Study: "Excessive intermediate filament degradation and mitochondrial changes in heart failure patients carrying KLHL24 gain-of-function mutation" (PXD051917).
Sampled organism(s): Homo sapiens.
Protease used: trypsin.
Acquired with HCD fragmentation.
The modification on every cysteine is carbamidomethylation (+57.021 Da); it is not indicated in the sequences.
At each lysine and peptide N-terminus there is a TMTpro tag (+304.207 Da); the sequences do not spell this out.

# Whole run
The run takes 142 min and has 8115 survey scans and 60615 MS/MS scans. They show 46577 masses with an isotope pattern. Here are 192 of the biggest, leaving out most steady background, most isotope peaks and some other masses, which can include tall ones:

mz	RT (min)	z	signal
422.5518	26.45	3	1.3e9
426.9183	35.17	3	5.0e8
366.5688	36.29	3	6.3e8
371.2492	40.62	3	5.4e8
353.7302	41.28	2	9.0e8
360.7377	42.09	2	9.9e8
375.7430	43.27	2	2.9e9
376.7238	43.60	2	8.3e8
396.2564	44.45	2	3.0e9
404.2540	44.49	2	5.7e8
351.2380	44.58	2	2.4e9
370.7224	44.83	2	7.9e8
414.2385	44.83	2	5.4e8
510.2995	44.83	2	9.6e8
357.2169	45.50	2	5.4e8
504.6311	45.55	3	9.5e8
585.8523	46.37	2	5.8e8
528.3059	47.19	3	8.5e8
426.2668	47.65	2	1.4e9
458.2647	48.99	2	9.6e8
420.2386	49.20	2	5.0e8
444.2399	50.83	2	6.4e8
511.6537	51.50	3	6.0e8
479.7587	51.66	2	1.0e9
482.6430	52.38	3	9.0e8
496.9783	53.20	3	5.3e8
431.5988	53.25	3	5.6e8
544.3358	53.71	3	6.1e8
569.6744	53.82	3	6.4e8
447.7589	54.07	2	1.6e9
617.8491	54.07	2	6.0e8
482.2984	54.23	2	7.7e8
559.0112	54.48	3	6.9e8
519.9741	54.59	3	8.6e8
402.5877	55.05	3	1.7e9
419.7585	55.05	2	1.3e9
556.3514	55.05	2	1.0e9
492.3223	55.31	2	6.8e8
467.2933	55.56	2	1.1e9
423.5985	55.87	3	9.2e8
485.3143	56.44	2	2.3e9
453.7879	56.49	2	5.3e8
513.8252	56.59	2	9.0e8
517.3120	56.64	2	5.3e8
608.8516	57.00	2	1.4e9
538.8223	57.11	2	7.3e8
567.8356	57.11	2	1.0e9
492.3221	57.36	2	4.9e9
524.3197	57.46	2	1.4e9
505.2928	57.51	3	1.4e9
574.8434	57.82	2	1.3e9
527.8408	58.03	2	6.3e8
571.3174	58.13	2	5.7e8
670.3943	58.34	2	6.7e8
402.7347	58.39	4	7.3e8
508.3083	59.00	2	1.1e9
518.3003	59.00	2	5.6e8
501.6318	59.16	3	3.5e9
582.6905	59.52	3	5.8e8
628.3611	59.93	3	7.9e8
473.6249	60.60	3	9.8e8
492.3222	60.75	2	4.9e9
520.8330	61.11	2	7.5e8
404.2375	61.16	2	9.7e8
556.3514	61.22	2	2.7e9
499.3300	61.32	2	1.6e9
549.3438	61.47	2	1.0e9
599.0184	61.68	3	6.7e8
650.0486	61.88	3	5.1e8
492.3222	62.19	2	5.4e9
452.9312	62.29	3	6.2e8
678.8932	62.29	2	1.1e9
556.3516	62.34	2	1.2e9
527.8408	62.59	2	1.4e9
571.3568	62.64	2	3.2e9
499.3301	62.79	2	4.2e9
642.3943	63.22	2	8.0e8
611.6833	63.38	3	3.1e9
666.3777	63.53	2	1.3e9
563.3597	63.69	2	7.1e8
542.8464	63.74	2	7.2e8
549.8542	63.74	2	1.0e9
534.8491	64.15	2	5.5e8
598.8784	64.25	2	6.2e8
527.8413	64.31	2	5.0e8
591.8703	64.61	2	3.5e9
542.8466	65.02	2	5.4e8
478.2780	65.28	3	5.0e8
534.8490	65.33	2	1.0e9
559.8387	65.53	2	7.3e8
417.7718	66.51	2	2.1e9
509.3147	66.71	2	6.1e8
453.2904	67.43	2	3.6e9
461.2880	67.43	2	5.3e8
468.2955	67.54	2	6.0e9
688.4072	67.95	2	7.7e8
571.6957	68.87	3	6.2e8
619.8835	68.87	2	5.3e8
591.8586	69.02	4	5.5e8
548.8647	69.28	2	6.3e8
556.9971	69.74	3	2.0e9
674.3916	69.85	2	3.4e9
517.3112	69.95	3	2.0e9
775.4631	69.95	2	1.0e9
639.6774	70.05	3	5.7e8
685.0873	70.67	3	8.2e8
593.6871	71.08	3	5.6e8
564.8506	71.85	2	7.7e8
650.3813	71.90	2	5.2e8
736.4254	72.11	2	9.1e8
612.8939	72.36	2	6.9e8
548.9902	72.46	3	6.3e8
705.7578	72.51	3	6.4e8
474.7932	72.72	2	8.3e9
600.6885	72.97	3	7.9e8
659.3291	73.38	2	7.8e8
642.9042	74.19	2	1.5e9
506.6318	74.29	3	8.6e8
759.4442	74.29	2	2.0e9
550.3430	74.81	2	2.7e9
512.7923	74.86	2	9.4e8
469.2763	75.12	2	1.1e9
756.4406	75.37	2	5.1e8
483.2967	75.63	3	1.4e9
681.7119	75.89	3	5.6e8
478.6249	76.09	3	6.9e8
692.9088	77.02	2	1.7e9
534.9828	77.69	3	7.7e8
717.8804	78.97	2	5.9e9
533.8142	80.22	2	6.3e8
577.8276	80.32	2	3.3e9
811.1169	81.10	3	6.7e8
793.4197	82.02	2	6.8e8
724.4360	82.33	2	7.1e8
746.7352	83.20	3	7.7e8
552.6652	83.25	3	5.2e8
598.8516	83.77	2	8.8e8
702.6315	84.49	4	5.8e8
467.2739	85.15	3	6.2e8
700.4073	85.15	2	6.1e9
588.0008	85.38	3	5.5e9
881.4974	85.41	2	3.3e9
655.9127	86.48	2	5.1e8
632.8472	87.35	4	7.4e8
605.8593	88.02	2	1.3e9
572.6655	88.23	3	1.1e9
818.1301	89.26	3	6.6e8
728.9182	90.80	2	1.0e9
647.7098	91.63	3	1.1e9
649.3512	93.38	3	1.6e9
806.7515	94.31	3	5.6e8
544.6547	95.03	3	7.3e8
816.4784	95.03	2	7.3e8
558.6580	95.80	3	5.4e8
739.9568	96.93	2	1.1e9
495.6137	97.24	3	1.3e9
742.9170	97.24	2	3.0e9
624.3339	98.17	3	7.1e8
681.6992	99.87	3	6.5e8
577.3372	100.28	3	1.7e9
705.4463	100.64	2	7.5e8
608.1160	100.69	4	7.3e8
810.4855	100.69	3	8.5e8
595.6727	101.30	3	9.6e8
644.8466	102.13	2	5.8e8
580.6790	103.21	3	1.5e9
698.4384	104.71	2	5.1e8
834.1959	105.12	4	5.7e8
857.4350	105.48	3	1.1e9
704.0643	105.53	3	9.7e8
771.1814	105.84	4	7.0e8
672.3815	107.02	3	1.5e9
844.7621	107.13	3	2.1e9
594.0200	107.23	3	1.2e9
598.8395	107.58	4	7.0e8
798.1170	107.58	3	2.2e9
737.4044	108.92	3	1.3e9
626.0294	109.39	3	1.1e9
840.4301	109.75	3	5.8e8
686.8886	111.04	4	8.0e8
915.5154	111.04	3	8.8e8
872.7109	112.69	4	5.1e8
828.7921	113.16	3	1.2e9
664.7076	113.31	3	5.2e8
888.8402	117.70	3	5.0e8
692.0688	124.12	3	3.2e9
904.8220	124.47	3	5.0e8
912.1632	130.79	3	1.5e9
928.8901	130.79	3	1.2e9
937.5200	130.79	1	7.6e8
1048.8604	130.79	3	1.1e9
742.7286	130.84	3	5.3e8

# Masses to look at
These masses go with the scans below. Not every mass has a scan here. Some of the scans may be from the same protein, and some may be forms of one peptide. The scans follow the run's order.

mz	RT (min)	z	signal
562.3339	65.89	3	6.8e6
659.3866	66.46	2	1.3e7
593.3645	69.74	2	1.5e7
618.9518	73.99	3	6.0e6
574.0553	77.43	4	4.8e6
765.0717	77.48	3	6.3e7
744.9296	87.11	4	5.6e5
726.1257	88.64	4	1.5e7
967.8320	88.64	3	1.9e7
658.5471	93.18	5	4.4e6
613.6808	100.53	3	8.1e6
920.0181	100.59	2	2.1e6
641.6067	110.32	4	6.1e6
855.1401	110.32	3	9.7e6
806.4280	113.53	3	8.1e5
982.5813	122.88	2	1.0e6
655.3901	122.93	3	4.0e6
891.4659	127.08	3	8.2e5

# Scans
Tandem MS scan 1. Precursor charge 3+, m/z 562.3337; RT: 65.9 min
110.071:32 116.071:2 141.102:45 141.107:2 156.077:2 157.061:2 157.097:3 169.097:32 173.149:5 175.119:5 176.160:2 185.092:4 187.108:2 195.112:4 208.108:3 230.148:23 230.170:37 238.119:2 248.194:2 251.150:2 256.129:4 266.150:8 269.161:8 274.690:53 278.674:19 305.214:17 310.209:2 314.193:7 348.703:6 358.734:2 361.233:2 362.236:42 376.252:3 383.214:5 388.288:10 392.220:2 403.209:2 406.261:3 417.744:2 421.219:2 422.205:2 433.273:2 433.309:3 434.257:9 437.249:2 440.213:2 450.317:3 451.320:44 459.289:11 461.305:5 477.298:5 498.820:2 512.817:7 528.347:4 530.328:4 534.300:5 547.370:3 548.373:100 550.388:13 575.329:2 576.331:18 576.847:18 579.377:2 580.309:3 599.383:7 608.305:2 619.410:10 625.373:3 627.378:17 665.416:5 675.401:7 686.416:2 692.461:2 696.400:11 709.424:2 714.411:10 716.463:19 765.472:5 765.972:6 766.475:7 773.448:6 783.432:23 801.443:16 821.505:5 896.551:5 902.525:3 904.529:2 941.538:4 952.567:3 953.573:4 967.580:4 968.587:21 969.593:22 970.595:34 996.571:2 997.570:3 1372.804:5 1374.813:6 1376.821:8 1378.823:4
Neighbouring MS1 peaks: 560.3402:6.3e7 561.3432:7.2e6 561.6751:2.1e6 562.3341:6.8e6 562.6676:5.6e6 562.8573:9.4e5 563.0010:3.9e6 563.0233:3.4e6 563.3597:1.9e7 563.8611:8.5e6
What it could be:
1. GPPASSPAPAPK - 99%
Assigned peaks: y2 548.37; y2^2 274.69; y1 451.32; b1 362.24; b6-H2O 783.43; y4 716.46; b4 627.38; intact tag 305.21; b6 801.44; b2 459.29; b5-H2O 696.40; y3 619.41; b5 714.41; int. PPA 266.15; a4 599.38; a6 773.45; y7-H2O 953.57; int. PAS 256.13; a3 528.35; y1-H2O 433.31; int. PPASS 440.21; a5 686.42; int. PAS-H2O 238.12; y3^2 310.21; y4^2 358.73

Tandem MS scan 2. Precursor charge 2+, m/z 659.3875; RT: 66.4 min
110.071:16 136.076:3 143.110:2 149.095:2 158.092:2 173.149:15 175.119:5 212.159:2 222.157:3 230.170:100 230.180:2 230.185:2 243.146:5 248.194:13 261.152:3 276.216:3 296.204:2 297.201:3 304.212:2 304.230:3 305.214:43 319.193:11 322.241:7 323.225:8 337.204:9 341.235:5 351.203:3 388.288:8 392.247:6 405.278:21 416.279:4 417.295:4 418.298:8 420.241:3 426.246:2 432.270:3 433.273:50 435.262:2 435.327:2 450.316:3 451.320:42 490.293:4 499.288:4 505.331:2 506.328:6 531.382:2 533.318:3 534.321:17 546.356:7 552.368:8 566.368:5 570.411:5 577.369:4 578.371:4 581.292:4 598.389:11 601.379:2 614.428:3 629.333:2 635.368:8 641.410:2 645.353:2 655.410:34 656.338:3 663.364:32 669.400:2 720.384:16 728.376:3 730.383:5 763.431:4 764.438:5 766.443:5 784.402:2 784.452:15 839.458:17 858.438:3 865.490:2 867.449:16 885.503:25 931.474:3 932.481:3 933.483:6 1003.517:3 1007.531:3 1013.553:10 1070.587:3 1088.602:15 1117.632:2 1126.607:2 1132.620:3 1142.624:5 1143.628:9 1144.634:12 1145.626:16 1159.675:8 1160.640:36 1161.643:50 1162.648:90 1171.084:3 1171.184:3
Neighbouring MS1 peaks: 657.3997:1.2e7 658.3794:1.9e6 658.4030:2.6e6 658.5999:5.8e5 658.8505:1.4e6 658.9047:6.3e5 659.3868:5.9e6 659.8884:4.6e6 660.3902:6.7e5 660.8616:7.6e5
What it could be:
1. SSPSGFK - 30%
2. other - 70%
Assigned peaks: intact tag 305.21; y1 451.32; y3 655.41; b4 663.36; a6 839.46; b5 720.38; b6 867.45; y2 598.39; a4 635.37; b1 392.25; b4-H2O 645.35

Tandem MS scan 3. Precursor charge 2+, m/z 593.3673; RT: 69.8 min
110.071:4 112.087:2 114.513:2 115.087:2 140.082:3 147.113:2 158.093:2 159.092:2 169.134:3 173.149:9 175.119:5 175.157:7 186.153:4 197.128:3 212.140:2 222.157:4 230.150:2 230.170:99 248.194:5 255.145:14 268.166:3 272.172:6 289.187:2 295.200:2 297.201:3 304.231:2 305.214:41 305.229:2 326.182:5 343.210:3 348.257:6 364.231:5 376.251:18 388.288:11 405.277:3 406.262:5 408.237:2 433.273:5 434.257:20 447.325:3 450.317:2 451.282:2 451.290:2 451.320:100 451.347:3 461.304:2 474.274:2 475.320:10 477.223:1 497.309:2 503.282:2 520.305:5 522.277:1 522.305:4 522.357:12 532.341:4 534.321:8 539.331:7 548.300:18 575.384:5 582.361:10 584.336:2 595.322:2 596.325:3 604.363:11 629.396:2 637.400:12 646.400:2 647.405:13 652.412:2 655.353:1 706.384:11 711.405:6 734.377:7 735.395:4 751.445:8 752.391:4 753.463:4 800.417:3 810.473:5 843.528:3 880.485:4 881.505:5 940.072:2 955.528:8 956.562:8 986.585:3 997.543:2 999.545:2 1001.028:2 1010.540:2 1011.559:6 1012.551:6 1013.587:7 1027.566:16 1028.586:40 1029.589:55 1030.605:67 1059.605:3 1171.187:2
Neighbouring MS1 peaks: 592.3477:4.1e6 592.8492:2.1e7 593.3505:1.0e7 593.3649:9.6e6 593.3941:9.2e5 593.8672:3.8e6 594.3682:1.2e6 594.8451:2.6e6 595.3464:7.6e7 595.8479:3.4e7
What it could be:
1. QTLPVAPR - 90%
Assigned peaks: intact tag 305.21; y2-NH3 255.15; b3 647.41; b2 534.32; y5 539.33; y2 272.17; y1 175.12; y3-NH3 326.18; b1 433.27; y7 753.46; y5-NH3 522.31; b5 843.53; a1 405.28; y3 343.21; y6 652.41; imm. R-NH3 112.09; y1-NH3 158.09; b3-H2O 629.40

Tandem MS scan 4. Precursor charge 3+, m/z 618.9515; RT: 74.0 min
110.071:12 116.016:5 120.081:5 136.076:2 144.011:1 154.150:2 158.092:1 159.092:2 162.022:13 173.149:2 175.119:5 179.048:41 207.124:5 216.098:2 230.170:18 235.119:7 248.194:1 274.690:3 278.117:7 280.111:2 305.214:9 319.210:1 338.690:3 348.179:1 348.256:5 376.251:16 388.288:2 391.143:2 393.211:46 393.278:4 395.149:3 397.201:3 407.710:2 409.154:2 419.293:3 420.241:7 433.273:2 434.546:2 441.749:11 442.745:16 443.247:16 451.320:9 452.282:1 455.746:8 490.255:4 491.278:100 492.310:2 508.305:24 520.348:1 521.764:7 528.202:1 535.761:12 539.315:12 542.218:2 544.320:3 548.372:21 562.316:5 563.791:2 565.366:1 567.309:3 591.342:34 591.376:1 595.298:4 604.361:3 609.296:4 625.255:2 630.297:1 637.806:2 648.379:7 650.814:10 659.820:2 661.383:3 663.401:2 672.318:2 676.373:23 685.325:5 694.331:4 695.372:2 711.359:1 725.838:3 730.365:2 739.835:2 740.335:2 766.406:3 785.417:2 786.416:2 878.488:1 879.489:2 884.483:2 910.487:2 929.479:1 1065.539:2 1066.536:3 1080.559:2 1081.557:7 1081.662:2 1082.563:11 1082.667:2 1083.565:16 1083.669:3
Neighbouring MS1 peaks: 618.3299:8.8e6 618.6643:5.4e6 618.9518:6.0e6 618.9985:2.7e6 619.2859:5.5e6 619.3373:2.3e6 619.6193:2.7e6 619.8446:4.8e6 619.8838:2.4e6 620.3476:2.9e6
What it could be:
1. AYHPHCFTCVVC - 99%
Assigned peaks: y1 179.05; b3 676.37; b1 376.25; imm. H 110.07; b2 539.32; b6^2 535.76; b8-H2O^2 650.81; intact tag 305.21; b5^2 455.75; a3 648.38; y2 278.12; imm. F 120.08; a1 348.26; b7^2 609.30; b3^2 338.69; int. PHC 395.15; imm. Y 136.08; int. CFT-H2O 391.14; b5 910.49; b9^2 M+1 740.34; b8^2 659.82; int. CFT 409.15; b9^2 739.84; int. PHCF 542.22

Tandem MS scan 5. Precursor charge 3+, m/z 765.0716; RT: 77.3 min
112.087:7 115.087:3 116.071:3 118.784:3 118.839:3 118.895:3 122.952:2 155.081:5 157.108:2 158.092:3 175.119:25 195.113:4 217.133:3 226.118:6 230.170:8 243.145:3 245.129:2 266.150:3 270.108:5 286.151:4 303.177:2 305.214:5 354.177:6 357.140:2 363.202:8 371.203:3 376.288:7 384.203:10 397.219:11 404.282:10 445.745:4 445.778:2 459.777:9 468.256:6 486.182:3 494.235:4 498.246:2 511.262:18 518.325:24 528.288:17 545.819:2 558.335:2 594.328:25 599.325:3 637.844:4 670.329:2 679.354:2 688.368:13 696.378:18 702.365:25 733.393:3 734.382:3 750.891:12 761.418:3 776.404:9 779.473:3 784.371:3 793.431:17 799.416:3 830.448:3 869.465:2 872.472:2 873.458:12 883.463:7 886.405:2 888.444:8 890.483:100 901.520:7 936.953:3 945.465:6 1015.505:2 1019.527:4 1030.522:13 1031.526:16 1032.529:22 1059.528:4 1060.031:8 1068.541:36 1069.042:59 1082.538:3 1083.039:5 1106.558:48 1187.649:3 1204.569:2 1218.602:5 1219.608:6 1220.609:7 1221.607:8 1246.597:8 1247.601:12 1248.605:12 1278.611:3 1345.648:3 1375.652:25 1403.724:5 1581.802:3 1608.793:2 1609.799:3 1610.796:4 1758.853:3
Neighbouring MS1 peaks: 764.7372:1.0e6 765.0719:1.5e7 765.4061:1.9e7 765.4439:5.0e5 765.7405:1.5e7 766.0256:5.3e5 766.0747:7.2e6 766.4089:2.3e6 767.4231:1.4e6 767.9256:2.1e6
What it could be:
1. VNPFRPGDSEPPPAPGAQR - 99%
Assigned peaks: y9 890.48; y11 1106.56; y1 175.12; b8^2 594.33; b10^2 702.37; y14 1375.65; b2 518.33; y7 696.38; y5-NH3 511.26; y8 793.43; y5 528.29; b11^2 750.89; y9-NH3 873.46; y8^2 397.22; b1 404.28; y8-NH3 776.40; b5^2 459.78; y17^2 888.44; int. PPPA 363.20; b5-NH3 901.52; a1 376.29; imm. R-NH3 112.09; b14^2 883.46; int. APG 226.12; int. PGAQ 354.18; y18^2 945.47; int. PG 155.08; intact tag 305.21; b10 1403.72; int. PGD 270.11; b9^2 637.84; int. PP 195.11; y10 1019.53; y9^2 445.75; y2-NH3 286.15; b12^2 799.42; y1-NH3 158.09; int. PF-CO 217.13; int. PPA 266.15; y6 599.33; y17-NH3 1758.85; y18-NH3^2 936.95; int. PGDSE 486.18; b8 1187.65; y13 1278.61; y1-H2O 157.11; int. PGDS 357.14; y2 303.18; y7-NH3 679.35; int. PFRPGD 670.33; int. PF 245.13; y12-NH3 1204.57

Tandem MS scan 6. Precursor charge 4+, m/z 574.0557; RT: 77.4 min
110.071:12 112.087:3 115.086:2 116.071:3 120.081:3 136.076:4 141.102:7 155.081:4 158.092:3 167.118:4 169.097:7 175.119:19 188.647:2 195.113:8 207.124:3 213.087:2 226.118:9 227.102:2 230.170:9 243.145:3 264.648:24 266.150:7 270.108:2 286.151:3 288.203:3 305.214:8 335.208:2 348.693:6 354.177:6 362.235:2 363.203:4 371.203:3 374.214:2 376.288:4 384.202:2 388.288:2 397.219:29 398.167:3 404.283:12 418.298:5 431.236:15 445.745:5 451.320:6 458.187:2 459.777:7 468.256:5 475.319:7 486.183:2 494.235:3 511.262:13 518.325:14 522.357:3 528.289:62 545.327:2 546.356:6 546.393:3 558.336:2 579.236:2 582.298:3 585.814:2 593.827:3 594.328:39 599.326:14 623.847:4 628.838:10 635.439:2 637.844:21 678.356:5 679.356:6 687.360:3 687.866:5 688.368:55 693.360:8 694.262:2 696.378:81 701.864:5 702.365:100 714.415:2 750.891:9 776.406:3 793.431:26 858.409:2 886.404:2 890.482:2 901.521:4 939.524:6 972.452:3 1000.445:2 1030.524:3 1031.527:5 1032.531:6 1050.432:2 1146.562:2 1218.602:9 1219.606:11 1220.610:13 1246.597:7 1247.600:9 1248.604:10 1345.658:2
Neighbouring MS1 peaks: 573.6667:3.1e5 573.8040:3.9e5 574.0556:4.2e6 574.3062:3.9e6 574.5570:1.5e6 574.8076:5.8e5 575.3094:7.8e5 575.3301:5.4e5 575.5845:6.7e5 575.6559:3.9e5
Same neutral mass as scan 5, at another charge and at about the same time. Shared peaks include that scan's y1, y5, y6, y7, y8, y8^2, y9 and y9^2.
What it could be:
1. VNPFRPGDSEPPPAPGAQR - 99%
Assigned peaks: b10^2 702.37; y7 696.38; y5 528.29; b8^2 594.33; y8^2 397.22; y8 793.43; y5^2 264.65; b9^2 637.84; y1 175.12; y4 431.24; y6 599.33; b2 518.33; y15^3 511.26; b1 404.28; b9-H2O^2 628.84; int. APG 226.12; b11^2 750.89; b10-H2O^2 693.36; int. PP 195.11; intact tag 305.21; b5^2 459.78; int. PA 169.10; int. PA-CO 141.10; int. PPA 266.15; y7^2 348.69; int. PGAQ 354.18; y7-NH3 679.36; y9^2 445.75; b5-NH3 901.52; a1 376.29; int. PPPA 363.20; int. PG 155.08; int. PP-CO 167.12; y1-NH3 158.09; imm. R-NH3 112.09; imm. F 120.08; y2-NH3 286.15; y8-NH3 776.41; y6-NH3 582.30; y9 890.48; b8-NH3^2 585.81; y3 374.21; int. PGD 270.11; int. EP 227.10; int. PGDSE 486.18

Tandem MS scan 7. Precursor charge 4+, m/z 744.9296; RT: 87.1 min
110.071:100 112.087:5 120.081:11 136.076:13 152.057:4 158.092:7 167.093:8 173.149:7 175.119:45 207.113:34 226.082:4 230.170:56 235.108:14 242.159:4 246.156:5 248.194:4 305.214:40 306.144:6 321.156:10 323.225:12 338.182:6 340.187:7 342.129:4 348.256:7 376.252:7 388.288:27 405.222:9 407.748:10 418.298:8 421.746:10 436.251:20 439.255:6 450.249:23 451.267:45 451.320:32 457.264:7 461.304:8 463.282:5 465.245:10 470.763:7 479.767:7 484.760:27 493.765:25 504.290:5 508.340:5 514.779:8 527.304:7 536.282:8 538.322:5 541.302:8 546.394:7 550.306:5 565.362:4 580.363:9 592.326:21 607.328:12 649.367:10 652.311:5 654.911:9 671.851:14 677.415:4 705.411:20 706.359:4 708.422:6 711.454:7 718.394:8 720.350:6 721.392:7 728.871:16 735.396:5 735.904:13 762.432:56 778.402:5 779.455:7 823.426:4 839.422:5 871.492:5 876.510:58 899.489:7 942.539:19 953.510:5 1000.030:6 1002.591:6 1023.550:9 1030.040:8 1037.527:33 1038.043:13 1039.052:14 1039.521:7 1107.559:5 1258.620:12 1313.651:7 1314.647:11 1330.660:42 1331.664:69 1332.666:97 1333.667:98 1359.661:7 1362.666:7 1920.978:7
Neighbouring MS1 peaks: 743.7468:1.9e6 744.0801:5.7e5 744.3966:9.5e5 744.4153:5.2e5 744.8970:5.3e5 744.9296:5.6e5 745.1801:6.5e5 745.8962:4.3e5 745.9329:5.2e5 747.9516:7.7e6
What it could be:
1. ASELGHSLNENVLKPAQEK - 99%
Assigned peaks: imm. H 110.07; y5 876.51; b5 762.43; intact tag 305.21; y1 451.32; b7-H2O^2 484.76; b7^2 493.77; b6^2 450.25; b3 592.33; b4 705.41; b11^2 728.87; b10^2 671.85; b9^2 607.33; y2 580.36; y6^2 654.91; b8-H2O^2 541.30; b1 376.25; a1 348.26; b6 899.49; y4 779.46; y7^2 711.45; y3 708.42; int. HSL 338.18; b12^2 778.40; b8^2 550.31; a6 871.49; b2 463.28; a4 677.42

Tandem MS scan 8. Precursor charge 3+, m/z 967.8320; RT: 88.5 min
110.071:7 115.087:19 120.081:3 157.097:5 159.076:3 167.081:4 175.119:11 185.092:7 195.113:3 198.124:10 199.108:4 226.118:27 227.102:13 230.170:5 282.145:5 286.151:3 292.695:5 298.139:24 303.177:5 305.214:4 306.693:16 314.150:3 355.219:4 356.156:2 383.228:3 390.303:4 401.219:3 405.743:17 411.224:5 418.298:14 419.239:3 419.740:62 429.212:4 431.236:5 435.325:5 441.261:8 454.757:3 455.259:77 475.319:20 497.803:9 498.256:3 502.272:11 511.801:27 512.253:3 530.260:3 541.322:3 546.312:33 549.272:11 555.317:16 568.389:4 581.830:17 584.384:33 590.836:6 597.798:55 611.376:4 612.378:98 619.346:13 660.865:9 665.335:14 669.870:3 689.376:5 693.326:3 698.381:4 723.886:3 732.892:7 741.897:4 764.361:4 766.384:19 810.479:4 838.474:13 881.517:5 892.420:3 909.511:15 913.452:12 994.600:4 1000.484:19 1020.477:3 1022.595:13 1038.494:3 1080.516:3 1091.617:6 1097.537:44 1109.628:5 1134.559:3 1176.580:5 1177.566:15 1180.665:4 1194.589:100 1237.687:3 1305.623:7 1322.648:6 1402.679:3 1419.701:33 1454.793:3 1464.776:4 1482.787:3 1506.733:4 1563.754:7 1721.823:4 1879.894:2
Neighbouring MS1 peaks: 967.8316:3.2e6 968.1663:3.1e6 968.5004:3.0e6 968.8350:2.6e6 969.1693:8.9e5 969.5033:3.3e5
What it could be:
1. LGHPEALSAGTGSPQPPSFTYAQQR - 99%
Assigned peaks: y10 1194.59; b3 612.38; b6^2 455.26; b5^2 419.74; y10^2 597.80; y9 1097.54; b8-H2O^2 546.31; a3 584.38; y12 1419.70; b7^2 511.80; int. PQ 226.12; int. PEA 298.14; b2 475.32; y8 1000.48; y6 766.38; b9-H2O^2 581.83; b8^2 555.32; b3^2 306.69; y10-NH3 1177.57; b6 909.51; y5 665.34; b1 418.30; b5 838.47; int. PE 227.10; b10^2 619.35; b7 1022.60; y7 913.45; y9^2 549.27; y1 175.12; y4 502.27; int. PQ-CO 198.12; b11-H2O^2 660.87; b13-H2O^2 732.89; y14 1563.75; int. SP 185.09; y11-NH3 1305.62; imm. H 110.07; b9^2 590.84; y11 1322.65; b8-H2O 1091.62; b12-H2O^2 689.38; y3 431.24; y2 303.18; b8 1109.63; int. PPS 282.15; int. SP-CO 157.10; y10-H2O 1176.58; a6 881.52; int. PEAL 411.22; int. PE-CO 199.11; a7 994.60; b13^2 741.90; y16 1721.82; y13 1506.73; b9 1180.67; b4^2 355.22; b12^2 698.38; intact tag 305.21; a1 390.30; int. PPSF 429.21; a5 810.48; b13-H2O 1464.78; int. SP-H2O 167.08; b13 1482.79; imm. F 120.08; int. PP 195.11; a13 1454.79; y9-NH3 1080.52; b11^2 669.87; int. PPSFT 530.26; int. SA 159.08; b10 1237.69; int. PPSFTY 693.33; y12-NH3 1402.68; y2-NH3 286.15; int. PEALS 498.26; y18 1879.89

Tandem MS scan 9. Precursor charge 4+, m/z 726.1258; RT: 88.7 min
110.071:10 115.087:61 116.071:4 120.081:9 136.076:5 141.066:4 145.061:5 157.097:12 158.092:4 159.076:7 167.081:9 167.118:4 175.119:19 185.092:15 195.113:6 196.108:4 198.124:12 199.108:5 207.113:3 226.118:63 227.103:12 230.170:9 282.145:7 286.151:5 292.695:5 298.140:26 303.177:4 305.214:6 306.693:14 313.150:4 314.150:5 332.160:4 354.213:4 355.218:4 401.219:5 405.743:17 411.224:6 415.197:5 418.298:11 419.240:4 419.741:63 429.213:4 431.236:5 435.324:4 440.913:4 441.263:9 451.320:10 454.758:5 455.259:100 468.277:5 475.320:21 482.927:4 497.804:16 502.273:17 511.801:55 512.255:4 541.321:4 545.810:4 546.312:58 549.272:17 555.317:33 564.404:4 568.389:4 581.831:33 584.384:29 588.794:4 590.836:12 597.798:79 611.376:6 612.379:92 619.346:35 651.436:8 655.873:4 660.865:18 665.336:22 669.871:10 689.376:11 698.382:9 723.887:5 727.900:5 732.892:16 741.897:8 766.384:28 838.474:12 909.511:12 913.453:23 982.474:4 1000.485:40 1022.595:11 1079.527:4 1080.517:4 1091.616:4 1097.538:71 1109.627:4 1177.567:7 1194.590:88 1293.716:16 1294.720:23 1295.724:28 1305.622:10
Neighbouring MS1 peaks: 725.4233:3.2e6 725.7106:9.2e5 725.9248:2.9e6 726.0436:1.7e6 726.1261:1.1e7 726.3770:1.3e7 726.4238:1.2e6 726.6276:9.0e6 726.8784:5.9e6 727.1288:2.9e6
The same neutral mass as scan 8, in a different charge state and at about the same time. The peaks in common include scan 8's y5, y6, y7, y8, y9, y9^2, y10 and y10^2.
What it could be:
1. LGHPEALSAGTGSPQPPSFTYAQQR - 99%
Assigned peaks: b6^2 455.26; b3 612.38; y10 1194.59; y10^2 597.80; y9 1097.54; int. PQ 226.12; b5^2 419.74; b8-H2O^2 546.31; b7^2 511.80; y8 1000.49; b10^2 619.35; b8^2 555.32; b9-H2O^2 581.83; a3 584.38; y6 766.38; int. PEA 298.14; y7 913.45; y5 665.34; b2 475.32; y1 175.12; b11-H2O^2 660.87; y9^2 549.27; y4 502.27; b13-H2O^2 732.89; int. SP 185.09; b3^2 306.69; b6 909.51; int. PQ-CO 198.12; b5 838.47; int. PE 227.10; b9^2 590.84; int. SP-CO 157.10; b1 418.30; b12-H2O^2 689.38; b7 1022.60; imm. H 110.07; b11^2 669.87; y11-NH3 1305.62; imm. F 120.08; b12^2 698.38; int. SP-H2O 167.08; b13^2 741.90; int. SA 159.08; y10-NH3 1177.57; int. PPS 282.15; int. PP 195.11; int. PEAL 411.22; intact tag 305.21; y3 431.24; int. PSF-H2O 314.15; imm. Y 136.08; int. PE-CO 199.11; int. GS 145.06; y2-NH3 286.15; y9-NH3 1080.52; int. SA-H2O 141.07; y9-H2O 1079.53; y2 303.18; int. SPQ 313.15; b8 1109.63; int. PP-CO 167.12; b4^2 355.22; b8-H2O 1091.62; y8-H2O 982.47; int. PSF 332.16; int. PPSF 429.21; y10-H2O^2 588.79; y1-NH3 158.09

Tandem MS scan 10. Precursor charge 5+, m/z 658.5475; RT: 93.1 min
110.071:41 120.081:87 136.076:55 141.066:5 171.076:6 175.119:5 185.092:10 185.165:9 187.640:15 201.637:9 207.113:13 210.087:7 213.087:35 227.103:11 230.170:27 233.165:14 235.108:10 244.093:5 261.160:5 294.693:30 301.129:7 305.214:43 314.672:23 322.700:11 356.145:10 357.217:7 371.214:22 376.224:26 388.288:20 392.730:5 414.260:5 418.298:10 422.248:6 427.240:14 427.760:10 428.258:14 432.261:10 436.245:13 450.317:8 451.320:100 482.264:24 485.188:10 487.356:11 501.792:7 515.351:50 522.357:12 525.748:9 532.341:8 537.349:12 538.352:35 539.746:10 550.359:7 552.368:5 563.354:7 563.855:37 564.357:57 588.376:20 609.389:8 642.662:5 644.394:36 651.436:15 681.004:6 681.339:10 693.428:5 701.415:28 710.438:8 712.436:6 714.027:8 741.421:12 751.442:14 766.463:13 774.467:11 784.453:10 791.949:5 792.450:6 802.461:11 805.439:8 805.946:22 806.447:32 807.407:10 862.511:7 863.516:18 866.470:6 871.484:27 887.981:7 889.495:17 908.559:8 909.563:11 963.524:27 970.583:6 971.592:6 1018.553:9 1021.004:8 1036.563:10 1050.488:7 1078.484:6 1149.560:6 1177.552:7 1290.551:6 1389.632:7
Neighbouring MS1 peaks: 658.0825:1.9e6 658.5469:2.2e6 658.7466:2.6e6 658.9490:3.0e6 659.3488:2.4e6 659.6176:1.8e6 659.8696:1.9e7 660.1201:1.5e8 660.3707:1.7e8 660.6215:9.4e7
What it could be:
1. PLEGTSFIVDQANRPHCVPDYHK - 99%
Assigned peaks: y1 451.32; imm. F 120.08; imm. Y 136.08; b2 515.35; intact tag 305.21; imm. H 110.07; b3 644.39; int. PD 213.09; y2^2 294.69; b4 701.42; y5 963.52; b6-H2O 871.48; y3^2 376.22; y5^2 482.26; y2 588.38; b6 889.50; int. FI-CO 233.17; y3 751.44; int. SF-CO 207.11; a2 487.36; a5 774.47; b5 802.46; int. SF 235.11; y14^3 M+1 681.34; b7 1036.56; int. PD-CO 185.09; b5-H2O 784.45; b7-H2O 1018.55; y14^2 1021.00; y15^3 714.03; int. YH 301.13; y14^3 681.00; y4 866.47; int. DQ 244.09; int. FI 261.16; y13^3 642.66

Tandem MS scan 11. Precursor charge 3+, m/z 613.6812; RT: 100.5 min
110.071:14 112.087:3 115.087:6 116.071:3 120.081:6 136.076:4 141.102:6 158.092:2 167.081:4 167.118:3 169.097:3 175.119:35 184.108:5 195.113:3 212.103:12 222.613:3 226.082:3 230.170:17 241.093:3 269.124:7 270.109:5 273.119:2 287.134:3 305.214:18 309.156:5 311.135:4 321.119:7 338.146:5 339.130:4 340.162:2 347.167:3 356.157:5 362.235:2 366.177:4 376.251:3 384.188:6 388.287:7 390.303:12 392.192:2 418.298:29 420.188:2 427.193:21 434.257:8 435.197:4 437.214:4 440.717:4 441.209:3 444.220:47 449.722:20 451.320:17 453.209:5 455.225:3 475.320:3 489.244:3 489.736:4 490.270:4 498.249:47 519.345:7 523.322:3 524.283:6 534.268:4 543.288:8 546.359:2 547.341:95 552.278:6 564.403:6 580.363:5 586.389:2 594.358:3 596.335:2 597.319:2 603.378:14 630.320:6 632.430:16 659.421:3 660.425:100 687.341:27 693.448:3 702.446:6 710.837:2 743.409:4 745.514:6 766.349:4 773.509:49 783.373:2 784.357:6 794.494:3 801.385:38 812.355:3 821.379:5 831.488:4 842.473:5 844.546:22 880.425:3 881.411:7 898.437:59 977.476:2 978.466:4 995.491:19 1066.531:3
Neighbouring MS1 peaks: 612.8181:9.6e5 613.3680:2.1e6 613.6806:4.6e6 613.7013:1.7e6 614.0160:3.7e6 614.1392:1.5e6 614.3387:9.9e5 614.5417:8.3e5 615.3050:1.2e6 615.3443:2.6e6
What it could be:
1. IEILAPPNGSVPGDR - 99%
Assigned peaks: b3 660.43; b2 547.34; y9 898.44; b4 773.51; y4 444.22; y10^2 498.25; y8 801.39; y1 175.12; b1 418.30; y7 687.34; b5 844.55; y4-NH3 427.19; y9^2 449.72; y10 995.49; intact tag 305.21; a3 632.43; a1 390.30; int. PN 212.10; y5 543.29; int. PNG 269.12; y9-NH3 881.41; a2 519.35; int. PPNGSV 552.28; int. AP-CO 141.10; y6 630.32; a4 745.51; y8-NH3 784.36; int. PPNGS 453.21; int. PNGS 356.16; int. PPN 309.16; int. PN-CO 184.11; int. PGD 270.11; y10-NH3^2 489.74; y10-NH3 978.47; y9-H2O^2 440.72; int. PPNG 366.18; int. PP 195.11; y10-H2O^2 489.24; int. AP 169.10; y4^2 222.61; y11 1066.53; imm. R-NH3 112.09; y3 347.17; int. PP-CO 167.12; int. PNGSV 455.23; y9-H2O 880.43; y9-NH3^2 441.21; y1-NH3 158.09; y8-H2O^2 392.19; y2-NH3 273.12; y8-H2O 783.37; y10-H2O 977.48

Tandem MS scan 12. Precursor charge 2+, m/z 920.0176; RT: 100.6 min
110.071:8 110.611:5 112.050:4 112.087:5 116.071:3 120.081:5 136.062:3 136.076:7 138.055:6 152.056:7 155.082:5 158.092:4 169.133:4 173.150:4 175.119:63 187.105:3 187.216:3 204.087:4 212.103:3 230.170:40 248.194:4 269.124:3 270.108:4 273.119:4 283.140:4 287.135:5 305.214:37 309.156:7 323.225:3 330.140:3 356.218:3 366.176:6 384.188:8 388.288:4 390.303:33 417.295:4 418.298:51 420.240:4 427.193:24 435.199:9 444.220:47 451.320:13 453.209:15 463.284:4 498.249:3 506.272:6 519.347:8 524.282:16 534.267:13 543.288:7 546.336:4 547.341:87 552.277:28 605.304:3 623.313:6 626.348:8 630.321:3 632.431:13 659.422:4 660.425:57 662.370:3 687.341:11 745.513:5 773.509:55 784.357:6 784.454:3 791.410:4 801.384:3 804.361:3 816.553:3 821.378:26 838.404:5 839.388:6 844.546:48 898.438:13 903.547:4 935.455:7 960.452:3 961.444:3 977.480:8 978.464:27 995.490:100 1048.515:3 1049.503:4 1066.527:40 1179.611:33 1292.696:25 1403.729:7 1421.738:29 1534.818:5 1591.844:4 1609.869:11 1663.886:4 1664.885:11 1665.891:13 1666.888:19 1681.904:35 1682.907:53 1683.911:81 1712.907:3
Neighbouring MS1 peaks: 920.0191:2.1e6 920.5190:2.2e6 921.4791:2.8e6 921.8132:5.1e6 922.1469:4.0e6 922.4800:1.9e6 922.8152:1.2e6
Same neutral mass as scan 11, in a different charge state and at about the same time. Recurring here: scan 11's y5, y6, y7, y8, y9, y10, y10^2 and y11.
What it could be:
1. IEILAPPNGSVPGDR - 99%
Assigned peaks: y10 995.49; b2 547.34; y1 175.12; b3 660.43; b4 773.51; b1 418.30; b5 844.55; y4 444.22; y11 1066.53; intact tag 305.21; a1 390.30; y12 1179.61; y14 1421.74; int. PPNGSV 552.28; y10-NH3 978.46; y13 1292.70; y4-NH3 427.19; int. PPNGS 453.21; y9 898.44; a3 632.43; y7 687.34; a2 519.35; y10-H2O 977.48; y5 543.29; int. PPN 309.16; y14-H2O 1403.73; y8-NH3 784.36; int. PPNG 366.18; int. PG 155.08; a4 745.51; imm. R-NH3 112.09; y11-NH3 1049.50; int. PGD 270.11; y1-NH3 158.09; y2-NH3 273.12; a5 816.55; y11-H2O 1048.52; y10^2 498.25; y8 801.38; int. EIL 356.22; int. PNG 269.12; y6 630.32; int. PN 212.10; y3-NH3 330.14

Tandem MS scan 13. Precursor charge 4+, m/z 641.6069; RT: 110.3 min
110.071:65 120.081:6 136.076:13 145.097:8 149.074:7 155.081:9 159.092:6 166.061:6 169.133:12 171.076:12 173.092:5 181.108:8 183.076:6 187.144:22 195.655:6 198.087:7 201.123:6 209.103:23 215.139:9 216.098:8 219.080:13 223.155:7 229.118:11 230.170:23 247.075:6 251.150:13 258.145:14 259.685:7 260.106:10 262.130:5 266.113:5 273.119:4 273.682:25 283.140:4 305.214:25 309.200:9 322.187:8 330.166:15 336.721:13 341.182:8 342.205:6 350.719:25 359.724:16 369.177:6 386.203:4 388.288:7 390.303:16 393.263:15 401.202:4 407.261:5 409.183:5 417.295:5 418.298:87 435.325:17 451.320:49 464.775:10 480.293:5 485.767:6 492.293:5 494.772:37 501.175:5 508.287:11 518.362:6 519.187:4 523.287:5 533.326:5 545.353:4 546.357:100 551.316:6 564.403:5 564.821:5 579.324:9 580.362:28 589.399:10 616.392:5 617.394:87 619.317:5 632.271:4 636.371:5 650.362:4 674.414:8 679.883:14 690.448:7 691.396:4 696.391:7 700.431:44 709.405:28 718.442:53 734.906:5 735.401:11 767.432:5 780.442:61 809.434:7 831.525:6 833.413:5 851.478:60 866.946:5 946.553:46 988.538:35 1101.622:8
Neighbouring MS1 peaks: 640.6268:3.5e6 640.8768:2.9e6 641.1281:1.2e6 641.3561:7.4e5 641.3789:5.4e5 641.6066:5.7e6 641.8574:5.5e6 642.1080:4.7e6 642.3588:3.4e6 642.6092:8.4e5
What it could be:
1. LQATLDMQSGIIHAAEEK - 99%
Assigned peaks: b2 546.36; b3 617.39; b1 418.30; imm. H 110.07; y4 780.44; y5 851.48; b4 718.44; y1 451.32; b6 946.55; b4-H2O 700.43; y6^2 494.77; y6 988.54; y2 580.36; y3 709.41; intact tag 305.21; int. HA 209.10; int. TL-CO 187.14; a1 390.30; int. TLD 330.17; int. SGI 258.15; y10^2 679.88; int. DM-CO 219.08; int. IH 251.15; y11-NH3^2 735.40; int. LD 229.12; int. MQ 260.11; a3 589.40; int. TL 215.14; int. AT-H2O 155.08; y7 1101.62; int. IHA 322.19; int. HA-CO 181.11; int. AT-CO 145.10; int. QS 216.10; int. IH-CO 223.16; y12^2 809.43; a4 690.45; int. QS-H2O 198.09; int. LD-CO 201.12; b5 831.53; int. DM 247.08; y6-H2O^2 485.77; y7^2 551.32; a2 518.36; int. AT 173.09; y9^2 636.37; y11-H2O^2 734.91; int. HAAE 409.18; y13^2 866.95; int. QSG 273.12; int. ATLD 401.20; y3-H2O 691.40; int. QSGI 386.20

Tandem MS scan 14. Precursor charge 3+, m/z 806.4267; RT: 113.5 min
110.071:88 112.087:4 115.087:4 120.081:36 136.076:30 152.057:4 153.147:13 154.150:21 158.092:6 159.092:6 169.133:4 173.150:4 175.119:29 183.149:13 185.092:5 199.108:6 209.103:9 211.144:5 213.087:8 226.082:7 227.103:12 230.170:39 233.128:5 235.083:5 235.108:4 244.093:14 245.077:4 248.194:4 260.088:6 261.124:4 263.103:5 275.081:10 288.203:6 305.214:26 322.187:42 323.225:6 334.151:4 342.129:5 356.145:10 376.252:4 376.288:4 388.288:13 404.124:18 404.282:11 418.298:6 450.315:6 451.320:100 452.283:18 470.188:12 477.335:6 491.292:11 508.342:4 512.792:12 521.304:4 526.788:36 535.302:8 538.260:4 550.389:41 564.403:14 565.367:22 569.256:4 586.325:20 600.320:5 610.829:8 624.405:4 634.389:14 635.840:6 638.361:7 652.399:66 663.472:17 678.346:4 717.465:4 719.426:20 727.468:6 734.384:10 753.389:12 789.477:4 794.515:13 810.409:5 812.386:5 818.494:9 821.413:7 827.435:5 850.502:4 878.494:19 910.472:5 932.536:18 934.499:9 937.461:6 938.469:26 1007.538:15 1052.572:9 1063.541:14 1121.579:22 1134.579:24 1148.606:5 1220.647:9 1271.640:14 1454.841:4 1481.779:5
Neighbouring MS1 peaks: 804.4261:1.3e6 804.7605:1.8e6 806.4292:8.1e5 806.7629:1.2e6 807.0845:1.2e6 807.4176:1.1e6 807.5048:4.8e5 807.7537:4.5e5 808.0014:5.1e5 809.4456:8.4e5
What it could be:
1. FLSPEENVCNEMLVK - 99%
Assigned peaks: y1 451.32; b3 652.40; y2 550.39; imm. F 120.08; intact tag 305.21; b2 565.37; b7 1121.58; b5 878.49; b1 452.28; int. CNE 404.12; y3 663.47; b6 1007.54; b3-H2O 634.39; y4 794.52; int. PEEN 470.19; int. PEE 356.15; b8 1220.65; a3 624.41; a5 850.50; int. PEENV 569.26

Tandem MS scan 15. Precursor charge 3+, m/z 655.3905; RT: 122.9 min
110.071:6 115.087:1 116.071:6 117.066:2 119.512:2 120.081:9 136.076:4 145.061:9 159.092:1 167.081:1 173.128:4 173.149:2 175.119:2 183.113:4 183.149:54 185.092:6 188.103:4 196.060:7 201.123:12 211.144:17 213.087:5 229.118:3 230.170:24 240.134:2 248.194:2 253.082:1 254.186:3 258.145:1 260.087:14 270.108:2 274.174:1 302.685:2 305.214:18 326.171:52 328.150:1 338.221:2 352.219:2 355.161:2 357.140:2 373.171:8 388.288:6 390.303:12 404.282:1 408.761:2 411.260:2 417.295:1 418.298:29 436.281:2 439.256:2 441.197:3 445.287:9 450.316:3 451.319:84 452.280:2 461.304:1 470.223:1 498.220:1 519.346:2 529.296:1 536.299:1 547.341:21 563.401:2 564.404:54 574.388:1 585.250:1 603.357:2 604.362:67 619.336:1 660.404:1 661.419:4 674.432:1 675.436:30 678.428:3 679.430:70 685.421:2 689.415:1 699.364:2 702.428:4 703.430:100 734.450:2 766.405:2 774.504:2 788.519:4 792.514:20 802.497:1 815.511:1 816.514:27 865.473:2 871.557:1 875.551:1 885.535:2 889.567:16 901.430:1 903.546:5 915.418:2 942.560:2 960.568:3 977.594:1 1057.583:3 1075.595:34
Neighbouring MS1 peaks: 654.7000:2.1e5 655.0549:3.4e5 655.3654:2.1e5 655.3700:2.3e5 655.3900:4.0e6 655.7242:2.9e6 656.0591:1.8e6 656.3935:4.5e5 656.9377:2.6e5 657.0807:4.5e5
What it could be:
1. IEGVLSGDPLDLK - 99%
Assigned peaks: b4 703.43; y1 451.32; y3 679.43; b3 604.36; y2 564.40; int. PL-CO 183.15; int. DPL 326.17; b8 1075.60; a4 675.44; b1 418.30; b5 816.51; b2 547.34; y4 792.51; intact tag 305.21; int. PL 211.14; y5 889.57; int. SGD 260.09; a1 390.30; int. LS 201.12; y5^2 445.29; int. SG 145.06; int. LSGD 373.17; int. DP-CO 185.09; b6 903.55; int. DP 213.09; int. LS-H2O 183.11; y3-H2O 661.42; int. LS-CO 173.13; a5 788.52; int. DPLD 441.20; b7 960.57; b8-H2O 1057.58; int. LD 229.12; int. LSG-H2O 240.13; int. PLDL 439.26; b6-H2O 885.54; int. GDP 270.11; b4-H2O 685.42; y5-H2O^2 436.28; b7-H2O 942.56; int. SGDP 357.14; a2 519.35; y4-H2O 774.50; int. SG-CO 117.07; y5-H2O 871.56; int. LSG 258.15; a6 875.55

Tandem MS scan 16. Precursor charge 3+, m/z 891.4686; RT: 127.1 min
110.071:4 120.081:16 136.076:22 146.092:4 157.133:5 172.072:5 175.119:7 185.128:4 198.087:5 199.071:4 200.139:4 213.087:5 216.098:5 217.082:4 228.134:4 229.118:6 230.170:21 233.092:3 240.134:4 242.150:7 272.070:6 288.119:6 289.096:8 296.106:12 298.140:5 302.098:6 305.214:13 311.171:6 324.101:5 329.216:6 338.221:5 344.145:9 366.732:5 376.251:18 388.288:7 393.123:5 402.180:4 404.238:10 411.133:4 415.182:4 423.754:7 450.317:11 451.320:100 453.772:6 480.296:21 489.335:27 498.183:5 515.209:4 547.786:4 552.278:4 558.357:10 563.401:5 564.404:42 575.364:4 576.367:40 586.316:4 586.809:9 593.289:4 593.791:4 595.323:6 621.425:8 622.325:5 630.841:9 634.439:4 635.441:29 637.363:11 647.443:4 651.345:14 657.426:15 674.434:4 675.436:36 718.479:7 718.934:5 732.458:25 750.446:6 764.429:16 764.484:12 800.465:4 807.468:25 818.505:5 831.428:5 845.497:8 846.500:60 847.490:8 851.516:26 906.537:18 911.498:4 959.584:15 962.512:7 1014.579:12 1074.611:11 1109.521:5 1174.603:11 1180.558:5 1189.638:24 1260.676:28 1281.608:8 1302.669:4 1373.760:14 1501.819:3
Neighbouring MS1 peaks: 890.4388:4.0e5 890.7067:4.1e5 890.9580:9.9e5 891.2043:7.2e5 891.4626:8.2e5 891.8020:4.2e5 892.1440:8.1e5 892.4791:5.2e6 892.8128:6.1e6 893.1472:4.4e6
What it could be:
1. FQGLGVVESAVTANNTEESLFR - 90%
Assigned peaks: b5 807.47; b6 906.54; imm. F 120.08; y5 651.35; intact tag 305.21; b3 637.36; y11 1281.61; y1 175.12; b4 750.45; y10 1180.56; y9 1109.52

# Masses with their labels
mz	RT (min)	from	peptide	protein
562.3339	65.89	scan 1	GPPASSPAPAPK	ZYX
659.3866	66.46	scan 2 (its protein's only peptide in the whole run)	SSPSGFK (only a guess)	FAM124B, if the peptide is right (rests on one peptide)
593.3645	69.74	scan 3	QTLPVAPR	ZC3H14
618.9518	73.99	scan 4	AYHPHCFTCVVC	ZYX
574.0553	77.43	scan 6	VNPFRPGDSEPPPAPGAQR	ZYX
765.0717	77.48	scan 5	VNPFRPGDSEPPPAPGAQR	ZYX
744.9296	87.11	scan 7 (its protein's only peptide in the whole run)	ASELGHSLNENVLKPAQEK	ARFGAP1 (rests on one peptide)
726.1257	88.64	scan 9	LGHPEALSAGTGSPQPPSFTYAQQR	ZYX
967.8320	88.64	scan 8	LGHPEALSAGTGSPQPPSFTYAQQR	ZYX
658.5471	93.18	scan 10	PLEGTSFIVDQANRPHCVPDYHK	ZYX
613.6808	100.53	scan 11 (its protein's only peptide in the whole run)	IEILAPPNGSVPGDR	AIMP1 (rests on one peptide)
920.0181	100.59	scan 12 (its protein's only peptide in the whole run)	IEILAPPNGSVPGDR	AIMP1 (rests on one peptide)
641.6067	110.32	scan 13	LQATLDMQSGIIHAAEEK	PSMD11
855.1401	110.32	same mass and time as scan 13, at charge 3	LQATLDMQSGIIHAAEEK	PSMD11
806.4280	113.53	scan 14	FLSPEENVCNEMLVK	ATP13A3
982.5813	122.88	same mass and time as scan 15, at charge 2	IEGVLSGDPLDLK	ATP13A3
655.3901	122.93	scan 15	IEGVLSGDPLDLK	ATP13A3
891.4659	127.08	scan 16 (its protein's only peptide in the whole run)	FQGLGVVESAVTANNTEESLFR	RPS6KC1 (rests on one peptide)

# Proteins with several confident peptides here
- Scans 1, 4, 5, 6, 8, 9 and 10: 5 peptides of Zyxin (ZYX, Q15942). These scans cover residues 36-54, 254-265, 296-320, 462-473 and 476-498 of its 572 residues.
- Scans 14 and 15: 2 peptides of Polyamine-transporting ATPase 13A3 (ATP13A3, Q9H7F0). These scans cover residues 521-535 and 551-563 of its 1226 residues.